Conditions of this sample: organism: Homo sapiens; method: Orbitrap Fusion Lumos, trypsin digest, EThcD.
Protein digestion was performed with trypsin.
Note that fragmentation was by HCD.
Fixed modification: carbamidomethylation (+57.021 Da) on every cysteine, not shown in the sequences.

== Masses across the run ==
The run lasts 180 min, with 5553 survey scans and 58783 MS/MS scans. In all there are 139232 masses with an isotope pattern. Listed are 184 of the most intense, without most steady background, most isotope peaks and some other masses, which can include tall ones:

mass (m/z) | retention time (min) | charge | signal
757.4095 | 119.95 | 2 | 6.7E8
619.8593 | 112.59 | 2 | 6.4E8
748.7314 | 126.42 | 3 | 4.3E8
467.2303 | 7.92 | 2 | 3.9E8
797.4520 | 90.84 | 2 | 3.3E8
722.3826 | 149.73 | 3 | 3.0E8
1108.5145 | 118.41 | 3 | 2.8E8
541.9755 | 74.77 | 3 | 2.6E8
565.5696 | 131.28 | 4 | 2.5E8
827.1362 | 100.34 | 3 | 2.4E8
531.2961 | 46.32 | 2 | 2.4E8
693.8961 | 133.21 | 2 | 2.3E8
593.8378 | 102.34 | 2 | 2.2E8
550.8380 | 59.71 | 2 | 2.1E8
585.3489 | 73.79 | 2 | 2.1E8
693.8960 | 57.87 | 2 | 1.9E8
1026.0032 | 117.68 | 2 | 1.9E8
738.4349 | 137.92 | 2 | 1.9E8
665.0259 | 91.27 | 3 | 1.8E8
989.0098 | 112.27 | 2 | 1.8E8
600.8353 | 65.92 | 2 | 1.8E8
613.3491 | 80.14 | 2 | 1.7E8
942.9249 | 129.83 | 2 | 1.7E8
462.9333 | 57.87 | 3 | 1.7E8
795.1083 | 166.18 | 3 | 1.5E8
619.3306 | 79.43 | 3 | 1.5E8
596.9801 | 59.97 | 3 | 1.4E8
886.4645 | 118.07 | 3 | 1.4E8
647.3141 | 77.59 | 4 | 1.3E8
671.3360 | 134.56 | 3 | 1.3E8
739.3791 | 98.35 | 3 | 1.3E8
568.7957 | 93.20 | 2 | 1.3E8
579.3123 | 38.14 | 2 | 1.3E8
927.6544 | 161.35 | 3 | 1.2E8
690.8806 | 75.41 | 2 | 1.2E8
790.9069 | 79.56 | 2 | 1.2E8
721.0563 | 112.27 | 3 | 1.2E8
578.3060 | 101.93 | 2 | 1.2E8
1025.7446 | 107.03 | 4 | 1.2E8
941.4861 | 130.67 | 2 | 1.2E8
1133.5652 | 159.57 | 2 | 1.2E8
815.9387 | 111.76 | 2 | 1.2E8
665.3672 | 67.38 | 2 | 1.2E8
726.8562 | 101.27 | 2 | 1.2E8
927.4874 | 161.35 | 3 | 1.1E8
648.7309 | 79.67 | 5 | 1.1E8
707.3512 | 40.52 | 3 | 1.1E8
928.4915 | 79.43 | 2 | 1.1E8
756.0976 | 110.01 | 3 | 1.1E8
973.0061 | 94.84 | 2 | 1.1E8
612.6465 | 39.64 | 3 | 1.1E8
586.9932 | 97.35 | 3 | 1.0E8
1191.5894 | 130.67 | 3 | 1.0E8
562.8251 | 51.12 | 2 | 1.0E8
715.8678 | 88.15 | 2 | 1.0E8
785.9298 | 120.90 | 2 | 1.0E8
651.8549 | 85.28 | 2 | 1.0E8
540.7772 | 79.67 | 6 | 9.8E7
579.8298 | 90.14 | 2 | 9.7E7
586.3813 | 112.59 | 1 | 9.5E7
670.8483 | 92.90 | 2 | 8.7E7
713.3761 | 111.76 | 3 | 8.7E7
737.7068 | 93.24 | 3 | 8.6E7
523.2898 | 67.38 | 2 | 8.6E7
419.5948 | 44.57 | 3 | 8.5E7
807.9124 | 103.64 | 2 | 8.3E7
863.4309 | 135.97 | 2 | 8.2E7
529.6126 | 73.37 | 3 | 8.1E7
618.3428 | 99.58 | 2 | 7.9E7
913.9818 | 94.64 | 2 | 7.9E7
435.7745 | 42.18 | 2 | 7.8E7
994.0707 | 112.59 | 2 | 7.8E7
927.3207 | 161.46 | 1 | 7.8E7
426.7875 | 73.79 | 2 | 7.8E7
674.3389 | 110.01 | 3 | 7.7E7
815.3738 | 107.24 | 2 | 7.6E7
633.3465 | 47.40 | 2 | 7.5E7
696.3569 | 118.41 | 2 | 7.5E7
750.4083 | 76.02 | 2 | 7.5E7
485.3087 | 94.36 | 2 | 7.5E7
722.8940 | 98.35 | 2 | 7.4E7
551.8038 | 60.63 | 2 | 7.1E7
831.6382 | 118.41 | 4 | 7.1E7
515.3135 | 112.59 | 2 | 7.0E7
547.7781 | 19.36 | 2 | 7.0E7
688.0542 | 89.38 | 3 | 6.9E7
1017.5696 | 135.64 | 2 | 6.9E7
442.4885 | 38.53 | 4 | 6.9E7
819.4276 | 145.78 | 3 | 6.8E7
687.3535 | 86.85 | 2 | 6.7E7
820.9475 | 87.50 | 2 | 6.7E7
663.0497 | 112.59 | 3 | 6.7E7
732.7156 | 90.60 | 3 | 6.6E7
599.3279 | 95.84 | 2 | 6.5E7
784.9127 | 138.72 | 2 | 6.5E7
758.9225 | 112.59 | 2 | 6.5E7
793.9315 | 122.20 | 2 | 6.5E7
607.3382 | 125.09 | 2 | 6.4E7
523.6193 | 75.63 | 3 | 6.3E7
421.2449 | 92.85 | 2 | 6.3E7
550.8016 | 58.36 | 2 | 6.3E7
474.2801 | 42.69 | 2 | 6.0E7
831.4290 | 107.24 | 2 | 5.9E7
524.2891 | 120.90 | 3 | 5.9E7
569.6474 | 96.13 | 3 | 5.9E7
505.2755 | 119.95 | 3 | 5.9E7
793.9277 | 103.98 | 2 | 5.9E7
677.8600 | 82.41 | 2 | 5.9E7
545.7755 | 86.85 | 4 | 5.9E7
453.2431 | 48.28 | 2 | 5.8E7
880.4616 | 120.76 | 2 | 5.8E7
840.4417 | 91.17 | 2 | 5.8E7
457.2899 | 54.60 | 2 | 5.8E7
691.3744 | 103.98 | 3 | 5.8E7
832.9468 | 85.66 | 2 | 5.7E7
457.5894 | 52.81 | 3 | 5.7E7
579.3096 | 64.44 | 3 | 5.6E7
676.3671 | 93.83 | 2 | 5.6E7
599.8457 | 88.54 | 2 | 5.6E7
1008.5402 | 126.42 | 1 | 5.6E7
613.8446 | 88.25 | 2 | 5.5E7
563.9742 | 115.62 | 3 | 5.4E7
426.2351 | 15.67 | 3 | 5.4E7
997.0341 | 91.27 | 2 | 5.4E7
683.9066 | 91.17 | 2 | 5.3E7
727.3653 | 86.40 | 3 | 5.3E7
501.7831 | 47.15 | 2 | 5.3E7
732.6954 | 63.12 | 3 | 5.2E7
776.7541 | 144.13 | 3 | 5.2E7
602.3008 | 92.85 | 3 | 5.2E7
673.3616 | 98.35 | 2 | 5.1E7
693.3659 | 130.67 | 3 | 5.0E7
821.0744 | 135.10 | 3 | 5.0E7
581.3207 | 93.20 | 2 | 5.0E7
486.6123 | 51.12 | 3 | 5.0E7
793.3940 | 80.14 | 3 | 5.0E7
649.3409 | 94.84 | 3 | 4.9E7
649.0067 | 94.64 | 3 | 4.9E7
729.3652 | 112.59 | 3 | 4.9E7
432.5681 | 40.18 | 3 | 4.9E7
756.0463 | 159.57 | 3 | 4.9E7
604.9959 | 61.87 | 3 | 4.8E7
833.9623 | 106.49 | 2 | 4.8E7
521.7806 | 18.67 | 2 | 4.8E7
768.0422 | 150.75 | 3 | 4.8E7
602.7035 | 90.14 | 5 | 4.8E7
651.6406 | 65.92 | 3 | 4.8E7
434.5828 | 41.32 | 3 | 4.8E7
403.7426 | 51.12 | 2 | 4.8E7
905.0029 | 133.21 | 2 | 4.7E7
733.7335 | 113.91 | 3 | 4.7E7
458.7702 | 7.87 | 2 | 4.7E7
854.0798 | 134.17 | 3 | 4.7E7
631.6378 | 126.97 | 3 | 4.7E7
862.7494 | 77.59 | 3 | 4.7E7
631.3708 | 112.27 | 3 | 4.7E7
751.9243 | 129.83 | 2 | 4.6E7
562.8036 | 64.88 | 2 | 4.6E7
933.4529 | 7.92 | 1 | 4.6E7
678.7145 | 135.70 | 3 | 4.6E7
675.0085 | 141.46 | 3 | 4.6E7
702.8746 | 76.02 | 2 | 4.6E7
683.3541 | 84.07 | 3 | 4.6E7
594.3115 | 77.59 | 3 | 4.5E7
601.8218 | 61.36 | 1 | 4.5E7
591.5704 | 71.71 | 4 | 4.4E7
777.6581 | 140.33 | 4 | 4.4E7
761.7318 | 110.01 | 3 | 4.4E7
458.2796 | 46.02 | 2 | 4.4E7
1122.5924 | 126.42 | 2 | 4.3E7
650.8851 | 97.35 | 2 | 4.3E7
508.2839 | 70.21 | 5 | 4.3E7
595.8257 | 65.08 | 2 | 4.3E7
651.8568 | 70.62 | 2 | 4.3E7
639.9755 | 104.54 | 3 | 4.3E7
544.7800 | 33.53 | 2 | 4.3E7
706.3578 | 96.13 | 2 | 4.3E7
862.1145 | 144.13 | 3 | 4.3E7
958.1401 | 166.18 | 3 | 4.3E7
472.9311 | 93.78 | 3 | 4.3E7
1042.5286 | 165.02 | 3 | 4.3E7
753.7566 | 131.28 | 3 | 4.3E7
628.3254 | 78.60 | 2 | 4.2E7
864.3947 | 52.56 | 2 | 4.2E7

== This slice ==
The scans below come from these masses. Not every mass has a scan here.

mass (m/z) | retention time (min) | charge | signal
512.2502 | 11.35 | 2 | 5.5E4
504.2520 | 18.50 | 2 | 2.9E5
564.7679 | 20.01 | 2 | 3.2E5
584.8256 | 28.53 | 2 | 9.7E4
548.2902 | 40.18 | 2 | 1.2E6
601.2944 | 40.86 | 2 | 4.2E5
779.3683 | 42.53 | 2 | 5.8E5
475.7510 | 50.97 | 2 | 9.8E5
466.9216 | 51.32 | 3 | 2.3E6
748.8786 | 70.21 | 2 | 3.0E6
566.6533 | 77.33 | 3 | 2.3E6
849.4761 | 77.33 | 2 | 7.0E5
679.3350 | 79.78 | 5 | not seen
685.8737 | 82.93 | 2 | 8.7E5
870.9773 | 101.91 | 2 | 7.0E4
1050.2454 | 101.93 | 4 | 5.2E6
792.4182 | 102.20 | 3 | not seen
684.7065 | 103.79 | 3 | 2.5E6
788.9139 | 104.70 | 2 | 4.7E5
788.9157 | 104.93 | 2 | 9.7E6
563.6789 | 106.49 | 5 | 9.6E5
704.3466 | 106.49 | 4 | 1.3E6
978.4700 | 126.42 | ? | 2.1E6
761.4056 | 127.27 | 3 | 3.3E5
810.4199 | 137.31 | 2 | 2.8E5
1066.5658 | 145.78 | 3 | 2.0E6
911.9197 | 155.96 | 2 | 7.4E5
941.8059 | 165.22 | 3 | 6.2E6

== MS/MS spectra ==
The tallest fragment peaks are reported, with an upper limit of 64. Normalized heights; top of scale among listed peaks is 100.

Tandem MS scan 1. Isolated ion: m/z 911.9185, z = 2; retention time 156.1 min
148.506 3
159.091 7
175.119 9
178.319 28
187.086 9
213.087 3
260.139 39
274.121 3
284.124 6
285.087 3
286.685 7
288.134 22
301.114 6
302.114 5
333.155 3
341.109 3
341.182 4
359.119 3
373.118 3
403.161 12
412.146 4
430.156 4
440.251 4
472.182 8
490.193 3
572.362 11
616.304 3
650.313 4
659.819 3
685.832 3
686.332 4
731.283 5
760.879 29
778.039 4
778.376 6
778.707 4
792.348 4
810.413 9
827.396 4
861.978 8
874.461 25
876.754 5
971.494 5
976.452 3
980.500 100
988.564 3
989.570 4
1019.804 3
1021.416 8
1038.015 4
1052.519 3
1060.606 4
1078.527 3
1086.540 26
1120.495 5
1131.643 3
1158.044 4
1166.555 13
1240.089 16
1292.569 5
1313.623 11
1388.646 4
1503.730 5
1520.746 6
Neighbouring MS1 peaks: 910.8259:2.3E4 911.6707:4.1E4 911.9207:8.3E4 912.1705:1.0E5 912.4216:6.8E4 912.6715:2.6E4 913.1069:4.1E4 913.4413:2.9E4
Leading candidate: no peptide assigned

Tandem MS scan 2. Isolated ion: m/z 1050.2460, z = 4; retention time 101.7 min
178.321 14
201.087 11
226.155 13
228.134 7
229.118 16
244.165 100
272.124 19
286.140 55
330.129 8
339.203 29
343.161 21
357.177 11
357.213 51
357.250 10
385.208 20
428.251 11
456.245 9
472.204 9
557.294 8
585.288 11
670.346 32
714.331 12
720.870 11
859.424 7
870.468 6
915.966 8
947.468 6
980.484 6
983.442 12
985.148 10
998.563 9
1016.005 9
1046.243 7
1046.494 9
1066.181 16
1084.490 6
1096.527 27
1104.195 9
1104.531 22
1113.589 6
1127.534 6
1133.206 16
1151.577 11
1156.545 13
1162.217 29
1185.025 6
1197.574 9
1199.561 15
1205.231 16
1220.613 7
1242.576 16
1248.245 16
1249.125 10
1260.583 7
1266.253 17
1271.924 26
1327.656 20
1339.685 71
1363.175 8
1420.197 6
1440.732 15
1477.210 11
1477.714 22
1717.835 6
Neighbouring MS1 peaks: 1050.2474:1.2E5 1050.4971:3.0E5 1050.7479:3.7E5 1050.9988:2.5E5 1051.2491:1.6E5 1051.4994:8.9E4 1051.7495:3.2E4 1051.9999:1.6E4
Leading candidate: LDGVAEESSNGWNNAGTGHSALAELNYTPEDKNGNVEIPK
Probability: 0.99
Peak assignments: y2 at 244.165; y3 at 357.250; y8 at 870.468; y9 at 998.563; y10 at 1113.589; y10 2+ at 557.294; y12 at 1339.685; y12 2+ at 670.346; y13 at 1440.732; y13 2+ at 720.870; y15 at 1717.835; y15 2+ at 859.424; y16 2+ at 915.966; y17 2+ at 980.484; y18 2+ at 1016.005; y21 2+ at 1151.577; y25 2+ at 1327.656; y26 2+ at 1363.175; y27 2+ at 1420.197; y28 2+ at 1477.210; y28 3+ at 985.148; y30 3+ at 1066.181; y31 3+ at 1104.195; y32 3+ at 1133.206; y33 3+ at 1162.217; y34 3+ at 1205.231; y35 3+ at 1248.245; y36 3+ at 1271.924; b2 at 229.118; b3 at 286.140; b4 at 385.208; b5 at 456.245; b6 at 585.288; b7 at 714.331; b22 2+ at 1084.490; y2-H2O at 226.155; a4 at 357.213; a5 at 428.251; internal AE at 201.087; internal LN at 228.134; internal DGV at 272.124; internal AEE at 330.129; internal NVE at 343.161; internal ELN at 357.177; y31 3+ isotope at 1104.531; y28 2+ isotope at 1477.714

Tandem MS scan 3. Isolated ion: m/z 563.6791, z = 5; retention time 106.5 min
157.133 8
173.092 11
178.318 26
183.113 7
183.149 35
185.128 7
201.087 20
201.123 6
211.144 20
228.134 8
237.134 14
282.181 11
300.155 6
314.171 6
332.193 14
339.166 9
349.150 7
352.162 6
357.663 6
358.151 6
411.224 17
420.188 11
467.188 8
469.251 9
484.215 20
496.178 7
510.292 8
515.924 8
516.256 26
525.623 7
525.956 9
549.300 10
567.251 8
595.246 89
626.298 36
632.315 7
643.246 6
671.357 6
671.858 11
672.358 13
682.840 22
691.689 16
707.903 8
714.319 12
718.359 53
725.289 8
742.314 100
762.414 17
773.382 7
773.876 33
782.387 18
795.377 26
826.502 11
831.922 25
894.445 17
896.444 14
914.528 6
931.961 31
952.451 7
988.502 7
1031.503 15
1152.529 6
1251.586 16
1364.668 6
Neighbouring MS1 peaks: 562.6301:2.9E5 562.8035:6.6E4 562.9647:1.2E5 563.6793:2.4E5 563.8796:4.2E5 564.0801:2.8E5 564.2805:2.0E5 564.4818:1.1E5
Leading candidate: VHDDQFPLAEVQALGYHVYYHGQK
Probability: 0.99
Peak assignments: y3 at 332.193; y4 at 469.251; y5 at 632.315; y6 at 795.377; y7 at 894.445; y8 at 1031.503; y8 2+ at 516.256; y11 at 1364.668; y11 2+ at 682.840; y12 2+ at 718.359; y14 2+ at 831.922; y15 2+ at 896.444; y16 2+ at 931.961; y17 2+ at 988.502; y18 3+ at 691.689; b2 at 237.134; b3 at 352.162; b4 at 467.188; b5 at 595.246; b6 at 742.314; b7 2+ at 420.188; b8 at 952.451; b10 at 1152.529; b11 2+ at 626.298; b14 2+ at 782.387; b6-NH3 at 725.289; b14-H2O 2+ at 773.382; b14-NH3 2+ at 773.876; a5 at 567.251; a6 at 714.319; internal LA-CO at 157.133; internal AE-CO at 173.092; internal PL-CO at 183.149; internal LA at 185.128; internal AE at 201.087; internal PL at 211.144; internal VQ at 228.134; internal PLA at 282.181; internal AEV at 300.155; internal LAE at 314.171; internal GYH at 358.151; internal PLAE at 411.224; internal HDDQ at 496.178; internal PLAEV at 510.292

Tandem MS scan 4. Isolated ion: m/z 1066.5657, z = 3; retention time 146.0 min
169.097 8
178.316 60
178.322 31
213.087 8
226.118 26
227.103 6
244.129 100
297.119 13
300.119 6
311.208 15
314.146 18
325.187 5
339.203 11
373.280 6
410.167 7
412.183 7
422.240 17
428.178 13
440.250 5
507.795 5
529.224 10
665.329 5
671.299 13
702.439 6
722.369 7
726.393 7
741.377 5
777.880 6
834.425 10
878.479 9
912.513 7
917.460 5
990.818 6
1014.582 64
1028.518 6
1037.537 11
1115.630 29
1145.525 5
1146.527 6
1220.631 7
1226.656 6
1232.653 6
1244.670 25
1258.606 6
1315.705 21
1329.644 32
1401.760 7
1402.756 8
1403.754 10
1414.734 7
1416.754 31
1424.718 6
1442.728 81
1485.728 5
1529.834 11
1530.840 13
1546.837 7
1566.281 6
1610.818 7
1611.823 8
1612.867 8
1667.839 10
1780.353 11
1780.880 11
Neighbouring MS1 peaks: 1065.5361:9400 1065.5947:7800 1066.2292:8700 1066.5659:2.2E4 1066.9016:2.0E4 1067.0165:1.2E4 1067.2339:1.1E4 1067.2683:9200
Leading candidate: no confident match

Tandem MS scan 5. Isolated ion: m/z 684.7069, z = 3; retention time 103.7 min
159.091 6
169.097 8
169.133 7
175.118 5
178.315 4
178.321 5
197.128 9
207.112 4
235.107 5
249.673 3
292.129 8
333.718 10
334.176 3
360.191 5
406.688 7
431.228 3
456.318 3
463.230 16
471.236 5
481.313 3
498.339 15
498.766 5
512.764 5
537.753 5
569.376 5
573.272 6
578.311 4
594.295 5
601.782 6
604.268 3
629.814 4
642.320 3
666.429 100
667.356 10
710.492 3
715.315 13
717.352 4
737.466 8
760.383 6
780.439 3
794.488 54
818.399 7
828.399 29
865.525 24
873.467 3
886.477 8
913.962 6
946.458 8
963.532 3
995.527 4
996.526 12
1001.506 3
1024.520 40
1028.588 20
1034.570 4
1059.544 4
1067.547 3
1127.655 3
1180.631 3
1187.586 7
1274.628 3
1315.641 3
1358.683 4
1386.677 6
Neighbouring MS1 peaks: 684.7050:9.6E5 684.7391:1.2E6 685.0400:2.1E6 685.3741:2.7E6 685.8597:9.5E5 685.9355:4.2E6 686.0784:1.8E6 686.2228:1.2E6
Leading candidate: WAGREDIPVYAGAPAPLLR
Probability: 0.99
Peak assignments: y1 at 175.118; y4 at 498.339; y4 2+ at 249.673; y5 at 569.376; y6 at 666.429; y6 2+ at 333.718; y7 at 737.466; y8 at 794.488; y9 at 865.525; y10 at 1028.588; y11 at 1127.655; b6 at 715.315; b7 at 828.399; b8 2+ at 463.230; b9 at 1024.520; b9 2+ at 512.764; b10 at 1187.586; b10 2+ at 594.295; b11 2+ at 629.814; b12 at 1315.641; b13 at 1386.677; y4-NH3 at 481.313; a9 at 996.526; a13 at 1358.683; internal AP at 169.097; internal PV-CO at 169.133; internal PV at 197.128; internal YA-CO at 207.112; internal YA at 235.107; internal YAG at 292.129; internal VYA at 334.176; internal PVY at 360.191; internal PVYA at 431.228; immonium W at 159.091

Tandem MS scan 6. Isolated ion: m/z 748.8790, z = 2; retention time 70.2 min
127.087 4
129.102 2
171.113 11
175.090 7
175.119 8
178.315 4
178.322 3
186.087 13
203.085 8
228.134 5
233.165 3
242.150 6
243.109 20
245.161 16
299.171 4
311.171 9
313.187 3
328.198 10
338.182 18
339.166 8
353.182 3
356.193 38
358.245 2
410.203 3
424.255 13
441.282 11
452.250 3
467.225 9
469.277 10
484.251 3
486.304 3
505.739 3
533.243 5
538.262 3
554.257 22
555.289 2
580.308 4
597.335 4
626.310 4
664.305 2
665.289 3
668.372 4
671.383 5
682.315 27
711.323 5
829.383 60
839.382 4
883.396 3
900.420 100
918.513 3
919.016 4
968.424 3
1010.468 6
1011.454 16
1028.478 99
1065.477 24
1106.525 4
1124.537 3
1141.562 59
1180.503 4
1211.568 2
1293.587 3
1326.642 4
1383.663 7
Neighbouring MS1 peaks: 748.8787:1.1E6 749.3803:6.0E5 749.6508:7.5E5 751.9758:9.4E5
Leading candidate: LGGQLQAFQSEYR
Probability: 0.99
Peak assignments: y1 at 175.119; y2 at 338.182; y3 at 467.225; y4 at 554.257; y5 at 682.315; y6 at 829.383; y7 at 900.420; y8 at 1028.478; y9 at 1141.562; y11 at 1326.642; y12 at 1383.663; b2 at 171.113; b3 at 228.134; b4 at 356.193; b5 at 469.277; b6 at 597.335; b7 at 668.372; y5-H2O at 664.305; y5-NH3 at 665.289; y7-NH3 at 883.396; y8-H2O at 1010.468; y8-NH3 at 1011.454; y8-H2O 2+ at 505.739; y9-NH3 at 1124.537; y10-H2O 2+ at 626.310; b4-NH3 at 339.166; b5-NH3 at 452.250; b6-NH3 at 580.308; a4 at 328.198; a5 at 441.282; internal GQ at 186.087; internal QL at 242.150; internal GGQ at 243.109; internal GQL at 299.171; internal LQA at 313.187

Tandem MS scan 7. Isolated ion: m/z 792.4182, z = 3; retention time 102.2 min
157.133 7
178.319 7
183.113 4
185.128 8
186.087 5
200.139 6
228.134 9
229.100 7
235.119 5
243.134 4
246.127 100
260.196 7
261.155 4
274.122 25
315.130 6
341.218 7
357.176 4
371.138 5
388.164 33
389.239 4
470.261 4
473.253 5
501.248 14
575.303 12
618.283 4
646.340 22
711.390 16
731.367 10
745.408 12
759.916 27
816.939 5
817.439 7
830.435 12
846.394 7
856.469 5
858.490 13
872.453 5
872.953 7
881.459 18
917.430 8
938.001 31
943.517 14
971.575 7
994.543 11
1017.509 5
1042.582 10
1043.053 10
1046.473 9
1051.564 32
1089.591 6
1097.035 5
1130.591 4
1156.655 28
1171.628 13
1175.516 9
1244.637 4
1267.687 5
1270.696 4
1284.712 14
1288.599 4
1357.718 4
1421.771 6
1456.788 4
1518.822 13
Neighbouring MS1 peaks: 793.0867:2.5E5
Leading candidate: CINLLENPHQGQILVAGEELK
Probability: 0.99
Peak assignments: y2 at 260.196; y3 at 389.239; y5 at 575.303; y6 at 646.340; y7 at 745.408; y8 at 858.490; y9 at 971.575; y11 at 1156.655; y12 at 1284.712; y13 at 1421.771; y13 2+ at 711.390; y14 at 1518.822; y14 2+ at 759.916; y15 2+ at 816.939; y16 2+ at 881.459; y17 2+ at 938.001; y18 2+ at 994.543; y19 2+ at 1051.564; b2 at 274.122; b3 at 388.164; b4 at 501.248; y12-NH3 at 1267.687; y16-H2O 2+ at 872.453; y16-NH3 2+ at 872.953; y19-NH3 2+ at 1043.053; b3-NH3 at 371.138; a2 at 246.127; a4 at 473.253; internal QG at 186.087; internal IN-CO at 200.139; internal IN at 228.134; internal PH at 235.119; internal LE at 243.134; internal INL at 341.218; internal LEN at 357.176; internal NLLE at 470.261; y15 2+ isotope at 817.439

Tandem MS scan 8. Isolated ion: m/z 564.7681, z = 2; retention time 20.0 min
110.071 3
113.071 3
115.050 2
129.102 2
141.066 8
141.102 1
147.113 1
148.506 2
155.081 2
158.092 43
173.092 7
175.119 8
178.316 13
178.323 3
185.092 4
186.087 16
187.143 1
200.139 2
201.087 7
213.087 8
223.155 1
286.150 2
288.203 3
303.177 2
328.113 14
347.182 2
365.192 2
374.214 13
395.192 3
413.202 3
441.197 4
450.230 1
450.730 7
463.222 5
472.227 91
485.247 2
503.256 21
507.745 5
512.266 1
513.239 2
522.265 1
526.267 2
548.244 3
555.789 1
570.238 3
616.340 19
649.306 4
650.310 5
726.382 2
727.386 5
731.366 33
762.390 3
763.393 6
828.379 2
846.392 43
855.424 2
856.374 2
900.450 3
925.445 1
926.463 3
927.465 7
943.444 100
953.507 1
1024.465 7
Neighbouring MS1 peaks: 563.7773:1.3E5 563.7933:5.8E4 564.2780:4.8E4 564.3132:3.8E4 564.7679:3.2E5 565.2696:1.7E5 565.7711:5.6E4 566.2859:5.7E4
Leading candidate: NAPDDLEAQR
Probability: 0.75
Not ruled out: NAPDDIEAQR [0.25]
Peak assignments under the best match: y1 at 175.119; y2 at 303.177; y3 at 374.214; y4 at 503.256; y5 at 616.340; y6 at 731.366; y7 at 846.392; y8 at 943.444; y8 2+ at 472.227; y9 2+ at 507.745; b2 at 186.087; y2-NH3 at 286.150; y4-H2O at 485.247; y7-H2O at 828.379; y8-H2O 2+ at 463.222; a2 at 158.092; internal EA-CO at 173.092; internal PD-CO at 185.092; internal EA at 201.087; internal PD at 213.087; internal PDD at 328.113; internal PDDL at 441.197; internal PDDLE at 570.238

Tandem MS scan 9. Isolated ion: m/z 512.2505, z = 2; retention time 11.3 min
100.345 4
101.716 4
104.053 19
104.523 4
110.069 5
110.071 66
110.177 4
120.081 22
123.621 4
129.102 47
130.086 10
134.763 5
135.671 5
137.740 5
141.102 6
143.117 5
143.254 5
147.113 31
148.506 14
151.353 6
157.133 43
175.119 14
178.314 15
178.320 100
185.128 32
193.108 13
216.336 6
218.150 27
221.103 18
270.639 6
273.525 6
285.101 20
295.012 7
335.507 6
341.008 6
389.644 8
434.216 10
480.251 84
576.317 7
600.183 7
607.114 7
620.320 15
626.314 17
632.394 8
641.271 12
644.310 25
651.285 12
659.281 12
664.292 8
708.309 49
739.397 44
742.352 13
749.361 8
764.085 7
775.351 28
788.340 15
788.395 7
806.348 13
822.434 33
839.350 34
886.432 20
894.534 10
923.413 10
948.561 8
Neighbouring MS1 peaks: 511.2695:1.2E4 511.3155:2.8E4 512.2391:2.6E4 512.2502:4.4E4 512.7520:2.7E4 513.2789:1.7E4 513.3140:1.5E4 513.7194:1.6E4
Leading candidate: HM[Oxidation]LSSSFAK
Probability: 0.99
Peak assignments: y1 at 147.113; y2 at 218.150; y6 at 626.314; y7 at 739.397; y8 at 886.432; b2 at 285.101; b6 at 659.281; b7 at 806.348; y1-H2O at 129.102; y1-NH3 at 130.086; y8-CH4SO at 822.434; b2-CH4SO at 221.103; b6-H2O at 641.271; b7-CH4SO at 742.352; b7-H2O at 788.340; precursor-CH4SO 2+ at 480.251; immonium M at 104.053; immonium H at 110.071; immonium F at 120.081

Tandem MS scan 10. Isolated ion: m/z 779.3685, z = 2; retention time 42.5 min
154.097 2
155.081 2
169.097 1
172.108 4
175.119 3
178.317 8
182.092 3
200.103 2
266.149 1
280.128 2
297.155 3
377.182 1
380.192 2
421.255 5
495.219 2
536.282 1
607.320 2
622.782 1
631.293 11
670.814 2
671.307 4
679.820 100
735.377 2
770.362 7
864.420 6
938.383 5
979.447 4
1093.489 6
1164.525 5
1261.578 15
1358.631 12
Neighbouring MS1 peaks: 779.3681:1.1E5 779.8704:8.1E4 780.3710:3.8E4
Leading candidate: QAPPANDEQADFVR
Probability: 0.99
Peak assignments: y1 at 175.119; y3 at 421.255; y4 at 536.282; y5 at 607.320; y6 at 735.377; y7 at 864.420; y8 at 979.447; y9 at 1093.489; y10 at 1164.525; y11 at 1261.578; y11 2+ at 631.293; y12 at 1358.631; y12 2+ at 679.820; b2 at 200.103; b3 at 297.155; y11-NH3 2+ at 622.782; y12-H2O 2+ at 670.814; y12-NH3 2+ at 671.307; b2-H2O at 182.092; b3-NH3 at 280.128; b4-NH3 at 377.182; a2 at 172.108; precursor-H2O 2+ at 770.362; internal AP at 169.097; internal APP at 266.149; internal PPAN at 380.192; internal PPAND at 495.219

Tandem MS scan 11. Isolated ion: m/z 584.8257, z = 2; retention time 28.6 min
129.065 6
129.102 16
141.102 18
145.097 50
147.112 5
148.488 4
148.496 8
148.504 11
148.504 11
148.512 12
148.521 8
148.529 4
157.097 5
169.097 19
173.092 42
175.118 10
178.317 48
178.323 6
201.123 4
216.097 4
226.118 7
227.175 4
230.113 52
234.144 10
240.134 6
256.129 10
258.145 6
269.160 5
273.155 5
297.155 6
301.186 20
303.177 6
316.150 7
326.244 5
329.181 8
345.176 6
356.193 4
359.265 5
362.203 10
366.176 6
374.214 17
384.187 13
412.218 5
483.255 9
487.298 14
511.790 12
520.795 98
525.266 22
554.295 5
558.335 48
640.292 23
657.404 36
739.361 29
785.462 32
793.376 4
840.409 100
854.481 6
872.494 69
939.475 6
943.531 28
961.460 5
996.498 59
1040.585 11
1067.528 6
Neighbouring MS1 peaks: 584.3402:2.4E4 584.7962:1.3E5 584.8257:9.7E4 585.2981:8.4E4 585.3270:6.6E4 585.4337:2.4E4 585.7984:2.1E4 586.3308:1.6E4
Leading candidate: GAPASQVALAQR
Probability: 0.99
Peak assignments: y1 at 175.118; y2 at 303.177; y3 at 374.214; y4 at 487.298; y5 at 558.335; y6 at 657.404; y7 at 785.462; y8 at 872.494; y9 at 943.531; y10 at 1040.585; y10 2+ at 520.795; b2 at 129.065; b3 at 226.118; b4 at 297.155; b5 at 384.187; y8-H2O at 854.481; y10-H2O 2+ at 511.790; b5-H2O at 366.176; a4 at 269.160; a5 at 356.193; internal APA at 240.134; internal PAS at 256.129; internal PASQV at 483.255; internal PASQVA at 554.295
Looks chimeric with: TAGVTVDYQSK, charge 2, m/z 584.80; its peaks: y1 at 147.112; b2 at 173.092; b3 at 230.113; y2 at 234.144; b4 at 329.181; y3 at 362.203; y4 at 525.266; y5 at 640.292; y6 at 739.361; y7 at 840.409; y8 at 939.475; y9 at 996.498

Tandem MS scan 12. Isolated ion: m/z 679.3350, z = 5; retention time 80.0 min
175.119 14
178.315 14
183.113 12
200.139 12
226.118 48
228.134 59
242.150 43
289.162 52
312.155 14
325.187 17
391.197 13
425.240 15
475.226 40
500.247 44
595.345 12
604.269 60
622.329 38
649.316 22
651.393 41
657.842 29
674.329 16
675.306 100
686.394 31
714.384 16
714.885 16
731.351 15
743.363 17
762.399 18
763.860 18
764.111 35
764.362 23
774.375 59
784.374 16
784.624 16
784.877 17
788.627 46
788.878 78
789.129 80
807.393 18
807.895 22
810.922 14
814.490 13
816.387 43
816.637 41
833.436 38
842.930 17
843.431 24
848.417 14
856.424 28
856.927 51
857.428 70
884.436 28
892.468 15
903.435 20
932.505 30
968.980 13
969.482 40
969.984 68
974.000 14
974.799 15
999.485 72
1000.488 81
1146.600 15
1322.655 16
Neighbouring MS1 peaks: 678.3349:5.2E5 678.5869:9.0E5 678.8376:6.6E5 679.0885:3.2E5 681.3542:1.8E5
Leading candidate: IQVMVDHANNGEHYDQLIAADNEKGNQIVR picked at isotope +1
Probability: 0.70
Not ruled out: IQVMVDHANN[Deamidated]GEHYDQLIAADNEKGNQIVR [0.15]; other [0.15]
Peak assignments under the best match: y1 at 175.119; y6 at 686.394; y7 at 814.490; y11 2+ at 622.329; y12 2+ at 657.842; y13 2+ at 714.384; y16 2+ at 892.468; y17 2+ at 974.000; b2 at 242.150; y13 2+ isotope at 714.885

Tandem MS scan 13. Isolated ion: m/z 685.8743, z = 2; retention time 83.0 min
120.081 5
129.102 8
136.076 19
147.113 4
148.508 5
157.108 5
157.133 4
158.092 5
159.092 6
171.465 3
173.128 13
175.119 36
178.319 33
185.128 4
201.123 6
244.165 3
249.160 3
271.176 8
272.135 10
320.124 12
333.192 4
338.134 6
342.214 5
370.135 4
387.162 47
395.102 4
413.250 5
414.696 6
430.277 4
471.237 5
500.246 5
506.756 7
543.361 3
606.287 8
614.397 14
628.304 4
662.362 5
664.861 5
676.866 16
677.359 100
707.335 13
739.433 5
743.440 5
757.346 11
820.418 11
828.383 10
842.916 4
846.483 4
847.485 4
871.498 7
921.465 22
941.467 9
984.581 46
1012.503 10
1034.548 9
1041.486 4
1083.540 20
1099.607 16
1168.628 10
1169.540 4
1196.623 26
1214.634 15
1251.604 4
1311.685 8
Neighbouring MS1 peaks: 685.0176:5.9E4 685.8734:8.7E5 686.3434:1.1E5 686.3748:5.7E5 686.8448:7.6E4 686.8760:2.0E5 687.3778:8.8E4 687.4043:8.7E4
Leading candidate: RDDLQEAIAALR
Probability: 0.99
Peak assignments: y1 at 175.119; y4 at 430.277; y5 at 543.361; y6 at 614.397; y7 at 743.440; y8 at 871.498; y9 at 984.581; y10 at 1099.607; y11 at 1214.634; b2 at 272.135; b3 at 387.162; b4 at 500.246; b5 at 628.304; b6 at 757.346; b7 at 828.383; b7 2+ at 414.696; b8 at 941.467; b8 2+ at 471.237; b9 at 1012.503; b9 2+ at 506.756; b10 at 1083.540; b11 at 1196.623; y1-H2O at 157.108; y1-NH3 at 158.092; y2-NH3 at 271.176; y3-NH3 at 342.214; y4-NH3 at 413.250; b3-NH3 at 370.135; a11 at 1168.628; precursor-H2O 2+ at 676.866; precursor-NH3 2+ at 677.359; internal AI-CO at 157.133; internal AI at 185.128

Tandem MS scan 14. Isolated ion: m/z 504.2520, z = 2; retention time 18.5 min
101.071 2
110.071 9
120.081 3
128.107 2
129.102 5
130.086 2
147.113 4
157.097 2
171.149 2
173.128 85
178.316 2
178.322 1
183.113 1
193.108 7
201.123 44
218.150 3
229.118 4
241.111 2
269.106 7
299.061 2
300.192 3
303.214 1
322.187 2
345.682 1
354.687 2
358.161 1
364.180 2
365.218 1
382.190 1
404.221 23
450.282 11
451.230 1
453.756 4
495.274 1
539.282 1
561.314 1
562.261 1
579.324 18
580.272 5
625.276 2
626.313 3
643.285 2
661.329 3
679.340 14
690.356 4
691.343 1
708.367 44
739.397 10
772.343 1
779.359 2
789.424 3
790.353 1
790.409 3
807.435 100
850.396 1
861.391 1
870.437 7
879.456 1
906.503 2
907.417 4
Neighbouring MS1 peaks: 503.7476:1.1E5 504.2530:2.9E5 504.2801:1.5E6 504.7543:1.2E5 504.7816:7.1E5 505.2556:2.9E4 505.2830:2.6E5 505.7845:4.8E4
Against scan 9, this peptide measures about 16.00 Da lighter. The peaks in common include scan 9's y1, y2, y6 and y7. Shifted by that mass: that scan's b2 to 269.106, b6 to 643.285, b7 to 790.353, y8 to 870.437.
Leading candidate: HMLSSSFAK
Probability: 0.99
Peak assignments: y1 at 147.113; y2 at 218.150; y3 at 365.218; y5 at 539.282; y6 at 626.313; y7 at 739.397; y8 at 870.437; b2 at 269.106; b3 at 382.190; b6 at 643.285; b7 at 790.353; b8 at 861.391; y1-H2O at 129.102; y1-NH3 at 130.086; y2-NH3 at 201.123; b3-H2O at 364.180; b6-H2O at 625.276; b7-H2O at 772.343; a2 at 241.111; immonium H at 110.071; immonium F at 120.081
Looks chimeric with: TVVEEFRK, charge 2, m/z 504.28; its peaks: b3 at 300.192; y2 at 303.214; y3 at 450.282; y4 at 579.324; y5 at 708.367; y6 at 807.435; y7 at 906.503

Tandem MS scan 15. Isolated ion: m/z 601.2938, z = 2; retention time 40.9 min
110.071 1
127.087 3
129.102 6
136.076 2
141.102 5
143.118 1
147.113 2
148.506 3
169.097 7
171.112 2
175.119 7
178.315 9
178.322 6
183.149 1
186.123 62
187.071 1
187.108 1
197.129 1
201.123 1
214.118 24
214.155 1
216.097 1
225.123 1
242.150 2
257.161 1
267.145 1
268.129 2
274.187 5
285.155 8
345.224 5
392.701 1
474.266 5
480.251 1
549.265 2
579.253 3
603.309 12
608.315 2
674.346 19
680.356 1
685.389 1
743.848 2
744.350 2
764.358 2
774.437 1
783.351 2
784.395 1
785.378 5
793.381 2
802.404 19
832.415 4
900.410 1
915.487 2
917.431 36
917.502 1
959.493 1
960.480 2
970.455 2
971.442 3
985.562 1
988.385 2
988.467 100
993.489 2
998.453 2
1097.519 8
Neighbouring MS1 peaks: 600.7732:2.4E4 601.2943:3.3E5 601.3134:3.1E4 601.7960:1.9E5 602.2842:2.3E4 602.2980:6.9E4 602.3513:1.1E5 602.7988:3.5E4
Leading candidate: NVADQAEEAVR
Probability: 0.99
Peak assignments: y1 at 175.119; y2 at 274.187; y3 at 345.224; y4 at 474.266; y5 at 603.309; y6 at 674.346; y7 at 802.404; y8 at 917.431; y9 at 988.467; b2 at 214.118; b3 at 285.155; y7-H2O at 784.395; y7-NH3 at 785.378; y7-H2O 2+ at 392.701; y8-NH3 at 900.410; y9-H2O at 970.455; y9-NH3 at 971.442; b3-H2O at 267.145; b3-NH3 at 268.129; a2 at 186.123; a3 at 257.161; internal VA-CO at 143.118; internal VA at 171.112; internal AD at 187.071

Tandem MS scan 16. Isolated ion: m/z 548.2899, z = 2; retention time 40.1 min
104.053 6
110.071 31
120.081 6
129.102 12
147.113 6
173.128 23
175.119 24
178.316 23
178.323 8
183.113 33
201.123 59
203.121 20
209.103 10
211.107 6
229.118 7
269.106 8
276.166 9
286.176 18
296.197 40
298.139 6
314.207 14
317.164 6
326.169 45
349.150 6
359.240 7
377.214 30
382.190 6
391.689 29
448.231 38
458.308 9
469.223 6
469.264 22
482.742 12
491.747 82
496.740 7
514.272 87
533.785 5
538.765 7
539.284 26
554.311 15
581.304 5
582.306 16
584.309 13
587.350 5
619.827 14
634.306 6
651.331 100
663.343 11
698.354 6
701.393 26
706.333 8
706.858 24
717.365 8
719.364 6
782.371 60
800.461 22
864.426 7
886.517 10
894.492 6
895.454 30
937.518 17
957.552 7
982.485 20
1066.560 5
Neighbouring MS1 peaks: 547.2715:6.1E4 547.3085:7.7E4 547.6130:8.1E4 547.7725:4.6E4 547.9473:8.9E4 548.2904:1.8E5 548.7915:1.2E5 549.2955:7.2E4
Leading candidate: LSLMHHTTR
Probability: 0.99
Peak assignments: y1 at 175.119; y2 at 276.166; y3 at 377.214; y4 at 514.272; y5 at 651.331; y5 2+ at 326.169; y6 at 782.371; y6 2+ at 391.689; y7 at 895.454; y7 2+ at 448.231; y8 at 982.485; y8 2+ at 491.747; b2 at 201.123; b3 at 314.207; b5 at 582.306; b6 at 719.364; y5-NH3 at 634.306; y5-H2O 2+ at 317.164; y8-H2O 2+ at 482.742; b2-H2O at 183.113; b3-H2O at 296.197; a2 at 173.128; a5 at 554.311; precursor-H2O 2+ at 539.284; internal MH at 269.106; internal LMH at 382.190; internal SLMH at 469.223; immonium M at 104.053; immonium H at 110.071

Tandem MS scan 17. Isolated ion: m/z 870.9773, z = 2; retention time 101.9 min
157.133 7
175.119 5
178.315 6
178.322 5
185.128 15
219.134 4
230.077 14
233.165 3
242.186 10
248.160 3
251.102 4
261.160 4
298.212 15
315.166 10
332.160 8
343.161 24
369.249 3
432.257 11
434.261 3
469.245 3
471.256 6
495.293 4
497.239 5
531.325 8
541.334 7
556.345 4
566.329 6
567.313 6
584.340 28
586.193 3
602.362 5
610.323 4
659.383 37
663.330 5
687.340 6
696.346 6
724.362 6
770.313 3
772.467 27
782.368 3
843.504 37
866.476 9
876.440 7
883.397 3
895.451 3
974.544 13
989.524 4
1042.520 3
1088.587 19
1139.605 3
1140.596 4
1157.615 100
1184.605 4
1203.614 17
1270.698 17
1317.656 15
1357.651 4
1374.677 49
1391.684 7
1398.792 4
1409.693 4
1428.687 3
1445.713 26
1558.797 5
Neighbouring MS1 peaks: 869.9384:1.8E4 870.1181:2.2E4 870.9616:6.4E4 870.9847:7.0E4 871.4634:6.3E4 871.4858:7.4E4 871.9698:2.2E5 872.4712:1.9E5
Leading candidate: [Carbamyl]-GELKIPAINVNDSVTK
Probability: 0.90
Peak assignments: y2 at 248.160; y4 at 434.261; y6 at 663.330; y8 at 876.440; y9 at 989.524; y11 at 1157.615; y12 at 1270.698; y13 at 1398.792; b2 at 230.077; b3 at 343.161; b4 at 471.256; b5 at 584.340; y11-H2O at 1139.605; y11-NH3 at 1140.596; b5-H2O at 566.329; b5-NH3 at 567.313; a3 at 315.166; a5 at 556.345; internal PAINV at 495.293

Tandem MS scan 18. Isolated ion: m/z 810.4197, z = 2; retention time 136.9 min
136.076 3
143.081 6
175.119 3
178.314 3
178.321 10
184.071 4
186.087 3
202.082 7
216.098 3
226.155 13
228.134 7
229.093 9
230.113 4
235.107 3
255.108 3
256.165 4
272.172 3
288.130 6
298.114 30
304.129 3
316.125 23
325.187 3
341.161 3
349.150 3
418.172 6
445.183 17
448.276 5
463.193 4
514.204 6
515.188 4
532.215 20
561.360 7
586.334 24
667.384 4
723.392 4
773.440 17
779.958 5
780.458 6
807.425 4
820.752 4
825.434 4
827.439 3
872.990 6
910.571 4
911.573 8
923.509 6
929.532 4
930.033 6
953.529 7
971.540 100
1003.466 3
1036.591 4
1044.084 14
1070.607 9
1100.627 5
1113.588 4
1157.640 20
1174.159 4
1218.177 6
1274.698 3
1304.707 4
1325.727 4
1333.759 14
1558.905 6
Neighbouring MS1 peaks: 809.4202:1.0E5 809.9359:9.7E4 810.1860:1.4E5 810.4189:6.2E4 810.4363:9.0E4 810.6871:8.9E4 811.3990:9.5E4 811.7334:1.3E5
Leading candidate: [Carbamyl]-ANSFSVPTPDLSTLK
Probability: 0.90
Peak assignments: y4 at 448.276; y5 at 561.360; y7 at 773.440; y9 at 971.540; y10 at 1070.607; y11 at 1157.640; y12 at 1304.707; b2 at 229.093; b3 at 316.125; b4 at 463.193; y9-H2O at 953.529; b3-H2O at 298.114; b4-H2O at 445.183; b5-H2O at 532.215; a3 at 288.130; internal NS-H2O at 184.071; internal NS at 202.082; internal SF at 235.107; internal NSF at 349.150

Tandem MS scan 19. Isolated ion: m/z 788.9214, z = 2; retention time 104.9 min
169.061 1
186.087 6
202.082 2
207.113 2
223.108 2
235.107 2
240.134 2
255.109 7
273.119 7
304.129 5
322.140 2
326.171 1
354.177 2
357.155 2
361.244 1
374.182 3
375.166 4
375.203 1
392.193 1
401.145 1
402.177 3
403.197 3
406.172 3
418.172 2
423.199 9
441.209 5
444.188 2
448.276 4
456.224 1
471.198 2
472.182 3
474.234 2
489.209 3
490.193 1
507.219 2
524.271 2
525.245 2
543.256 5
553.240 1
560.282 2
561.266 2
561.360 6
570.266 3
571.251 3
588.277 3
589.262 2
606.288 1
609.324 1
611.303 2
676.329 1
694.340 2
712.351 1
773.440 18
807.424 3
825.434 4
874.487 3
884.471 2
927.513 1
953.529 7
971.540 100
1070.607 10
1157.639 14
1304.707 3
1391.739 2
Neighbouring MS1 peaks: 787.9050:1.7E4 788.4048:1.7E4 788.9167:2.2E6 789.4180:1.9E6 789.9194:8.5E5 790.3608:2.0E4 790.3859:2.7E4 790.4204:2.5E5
Relative to scan 18, this peptide measures about 43.00 Da lighter. Shared peaks include scan 18's y4, y5, y7, y9, y10, y11 and y12.
Leading candidate: ANSFSVPTPDLSTLK
Probability: 0.90
Peak assignments: y3 at 361.244; y4 at 448.276; y5 at 561.360; y7 at 773.440; y8 at 874.487; y9 at 971.540; y10 at 1070.607; y11 at 1157.639; y12 at 1304.707; y13 at 1391.739; b2 at 186.087; b3 at 273.119; b5 at 507.219; b6 at 606.288; y9-H2O at 953.529; b2-NH3 at 169.061; b3-H2O at 255.109; b4-H2O at 402.177; b5-H2O at 489.209; b5-NH3 at 490.193; b6-H2O at 588.277; b6-NH3 at 589.262; internal NS at 202.082; internal SF-CO at 207.113; internal SF at 235.107; internal SFS-H2O at 304.129; internal SFS at 322.140; internal PDL at 326.171; internal PTPDL at 524.271; internal PTPDLS at 611.303

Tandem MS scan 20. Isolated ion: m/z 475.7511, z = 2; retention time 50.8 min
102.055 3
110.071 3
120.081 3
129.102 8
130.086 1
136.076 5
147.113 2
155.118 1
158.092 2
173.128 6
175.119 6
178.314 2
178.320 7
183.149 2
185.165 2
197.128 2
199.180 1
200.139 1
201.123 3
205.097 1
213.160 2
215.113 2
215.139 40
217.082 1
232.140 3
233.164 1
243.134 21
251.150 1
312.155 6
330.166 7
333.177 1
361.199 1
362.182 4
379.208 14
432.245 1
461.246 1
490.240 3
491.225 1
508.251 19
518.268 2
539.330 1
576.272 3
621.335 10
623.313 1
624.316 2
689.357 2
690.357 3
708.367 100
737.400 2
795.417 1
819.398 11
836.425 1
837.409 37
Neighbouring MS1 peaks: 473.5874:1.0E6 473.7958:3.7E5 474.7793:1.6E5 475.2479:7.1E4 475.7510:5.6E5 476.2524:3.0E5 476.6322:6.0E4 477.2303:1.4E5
Leading candidate: IESIEFGR
Probability: 0.98
Peak assignments: y1 at 175.119; y2 at 232.140; y3 at 379.208; y4 at 508.251; y5 at 621.335; y6 at 708.367; y7 at 837.409; b2 at 243.134; b3 at 330.166; y1-NH3 at 158.092; y2-NH3 at 215.113; y3-H2O at 361.199; y3-NH3 at 362.182; y4-H2O at 490.240; y4-NH3 at 491.225; y6-H2O at 690.357; y7-H2O at 819.398; b3-H2O at 312.155; a2 at 215.139; internal SI-CO at 173.128; internal SI at 201.123; internal FG at 205.097; internal ES at 217.082; immonium E at 102.055; immonium F at 120.081

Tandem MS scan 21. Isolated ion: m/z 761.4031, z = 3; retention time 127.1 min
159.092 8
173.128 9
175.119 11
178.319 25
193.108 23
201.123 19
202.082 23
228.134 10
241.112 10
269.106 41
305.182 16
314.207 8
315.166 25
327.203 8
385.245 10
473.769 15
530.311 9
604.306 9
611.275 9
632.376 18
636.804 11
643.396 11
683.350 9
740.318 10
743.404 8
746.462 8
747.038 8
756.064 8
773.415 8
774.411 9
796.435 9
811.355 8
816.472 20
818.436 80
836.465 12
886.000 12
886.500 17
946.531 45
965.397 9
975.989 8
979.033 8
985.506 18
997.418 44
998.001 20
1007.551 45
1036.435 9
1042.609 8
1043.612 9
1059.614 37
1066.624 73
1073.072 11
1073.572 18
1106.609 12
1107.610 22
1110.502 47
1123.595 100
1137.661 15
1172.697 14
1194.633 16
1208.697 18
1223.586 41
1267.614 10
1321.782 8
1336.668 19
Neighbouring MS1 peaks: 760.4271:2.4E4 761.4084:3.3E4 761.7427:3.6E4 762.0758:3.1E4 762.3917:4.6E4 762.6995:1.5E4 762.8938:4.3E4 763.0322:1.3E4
Leading candidate: HMGWVEAADLIIKGTNGAISAK
Probability: 0.99
Peak assignments: y3 at 305.182; y9 at 818.436; y10 at 946.531; y10 2+ at 473.769; y11 at 1059.614; y11 2+ at 530.311; y12 at 1172.697; y13 2+ at 643.396; y17 2+ at 836.465; y18 2+ at 886.000; y19 2+ at 979.033; y20 2+ at 1007.551; y21 2+ at 1073.072; b2 at 269.106; b5 at 611.275; b6 at 740.318; b7 at 811.355; b9 at 997.418; b10 at 1110.502; b11 at 1223.586; b12 at 1336.668; y2-NH3 at 201.123; y8-H2O at 743.404; a2 at 241.112; immonium W at 159.092; y18 2+ isotope at 886.500; y21 2+ isotope at 1073.572
Looks chimeric with: GGSQAPMVLFVDFR, charge 2, m/z 762.39; its peaks: y1 at 175.119; b3 at 202.082; y5 at 683.350; y6 at 796.435; y9 at 1123.595; y10 at 1194.633

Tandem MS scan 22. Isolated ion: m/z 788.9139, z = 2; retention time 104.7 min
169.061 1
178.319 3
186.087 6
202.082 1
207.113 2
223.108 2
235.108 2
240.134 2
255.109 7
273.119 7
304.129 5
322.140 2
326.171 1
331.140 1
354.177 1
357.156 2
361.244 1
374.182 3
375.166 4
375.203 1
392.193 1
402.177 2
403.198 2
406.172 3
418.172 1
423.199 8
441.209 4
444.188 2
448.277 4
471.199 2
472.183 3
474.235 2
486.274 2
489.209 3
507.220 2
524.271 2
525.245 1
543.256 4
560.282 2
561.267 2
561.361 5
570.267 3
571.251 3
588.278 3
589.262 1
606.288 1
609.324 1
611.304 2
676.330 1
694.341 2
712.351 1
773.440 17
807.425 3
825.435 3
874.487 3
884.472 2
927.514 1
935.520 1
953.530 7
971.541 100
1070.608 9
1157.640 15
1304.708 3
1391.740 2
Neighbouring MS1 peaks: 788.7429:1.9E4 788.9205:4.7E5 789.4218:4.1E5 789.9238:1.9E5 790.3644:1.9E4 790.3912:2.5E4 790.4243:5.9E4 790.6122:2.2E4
The same precursor as scan 19 and at about the same time. Recurring here: that scan's y5, y7, y8, y9, y10, y11, y12 and y13.
Leading candidate: ANSFSVPTPDLSTLK
Probability: 0.99
Peak assignments: y3 at 361.244; y4 at 448.277; y5 at 561.361; y7 at 773.440; y8 at 874.487; y9 at 971.541; y9 2+ at 486.274; y10 at 1070.608; y11 at 1157.640; y12 at 1304.708; y13 at 1391.740; b2 at 186.087; b3 at 273.119; b5 at 507.220; b6 at 606.288; y9-H2O at 953.530; b2-NH3 at 169.061; b3-H2O at 255.109; b4-H2O at 402.177; b5-H2O at 489.209; b6-H2O at 588.278; b6-NH3 at 589.262; internal NS at 202.082; internal SF-CO at 207.113; internal SF at 235.108; internal SFS-H2O at 304.129; internal SFS at 322.140; internal PDL at 326.171; internal PTPDL at 524.271; internal PTPDLS at 611.304

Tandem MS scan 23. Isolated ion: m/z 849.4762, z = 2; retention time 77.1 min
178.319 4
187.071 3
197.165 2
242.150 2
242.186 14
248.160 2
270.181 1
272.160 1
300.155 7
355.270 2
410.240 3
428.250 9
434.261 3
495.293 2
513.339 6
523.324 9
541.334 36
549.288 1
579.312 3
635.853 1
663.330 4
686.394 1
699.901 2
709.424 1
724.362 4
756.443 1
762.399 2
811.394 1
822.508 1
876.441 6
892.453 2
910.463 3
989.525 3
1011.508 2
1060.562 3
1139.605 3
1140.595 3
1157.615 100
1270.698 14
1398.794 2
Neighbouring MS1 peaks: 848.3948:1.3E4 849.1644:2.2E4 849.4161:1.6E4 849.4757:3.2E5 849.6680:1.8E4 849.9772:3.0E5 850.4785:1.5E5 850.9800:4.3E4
Compared with scan 17, this peptide measures about 43.00 Da lighter. Recurring here: scan 17's y2, y4, y6, y8, y9, y11, y12 and y13. Shifted by that mass: that scan's b2 to 187.071, b3 to 300.155, b4 to 428.250, b5 to 541.334.
Leading candidate: GELKIPAINVNDSVTK
Probability: 0.99
Peak assignments: y2 at 248.160; y4 at 434.261; y5 at 549.288; y6 at 663.330; y7 at 762.399; y8 at 876.441; y9 at 989.525; y10 at 1060.562; y11 at 1157.615; y11 2+ at 579.312; y12 at 1270.698; y12 2+ at 635.853; y13 at 1398.794; y13 2+ at 699.901; y14 2+ at 756.443; b2 at 187.071; b3 at 300.155; b4 at 428.250; b5 at 541.334; b7 at 709.424; b8 at 822.508; y11-H2O at 1139.605; y11-NH3 at 1140.595; b4-H2O at 410.240; b5-H2O at 523.324; a3 at 272.160; a5 at 513.339; internal LK at 242.186; internal LKI at 355.270; internal PAINV at 495.293

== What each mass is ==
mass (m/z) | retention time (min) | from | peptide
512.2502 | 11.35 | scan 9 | HM[Oxidation]LSSSFAK
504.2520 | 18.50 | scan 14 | HMLSSSFAK
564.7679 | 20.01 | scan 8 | NAPDDLEAQR (I or L uncertain)
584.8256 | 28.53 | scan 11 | GAPASQVALAQR
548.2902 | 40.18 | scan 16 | LSLMHHTTR
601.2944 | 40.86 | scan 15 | NVADQAEEAVR
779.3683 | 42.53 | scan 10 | QAPPANDEQADFVR
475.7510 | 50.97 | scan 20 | IESIEFGR
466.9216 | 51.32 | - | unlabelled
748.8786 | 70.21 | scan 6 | LGGQLQAFQSEYR
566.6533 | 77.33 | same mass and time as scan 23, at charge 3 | GELKIPAINVNDSVTK
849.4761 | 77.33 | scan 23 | GELKIPAINVNDSVTK
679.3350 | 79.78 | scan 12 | IQVMVDHANNGEHYDQLIAADNEKGNQIVR picked at isotope +1 (uncertain)
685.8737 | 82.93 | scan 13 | RDDLQEAIAALR
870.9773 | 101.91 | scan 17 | [Carbamyl]-GELKIPAINVNDSVTK
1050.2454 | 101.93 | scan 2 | LDGVAEESSNGWNNAGTGHSALAELNYTPEDKNGNVEIPK
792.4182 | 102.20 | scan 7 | CINLLENPHQGQILVAGEELK
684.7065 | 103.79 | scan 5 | WAGREDIPVYAGAPAPLLR
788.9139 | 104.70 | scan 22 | ANSFSVPTPDLSTLK
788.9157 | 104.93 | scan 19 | ANSFSVPTPDLSTLK
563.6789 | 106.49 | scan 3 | VHDDQFPLAEVQALGYHVYYHGQK
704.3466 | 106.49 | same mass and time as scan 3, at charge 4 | VHDDQFPLAEVQALGYHVYYHGQK
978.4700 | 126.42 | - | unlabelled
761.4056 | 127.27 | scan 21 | HMGWVEAADLIIKGTNGAISAK
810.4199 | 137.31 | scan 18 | [Carbamyl]-ANSFSVPTPDLSTLK
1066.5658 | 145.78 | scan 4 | unlabelled
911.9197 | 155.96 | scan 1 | unlabelled
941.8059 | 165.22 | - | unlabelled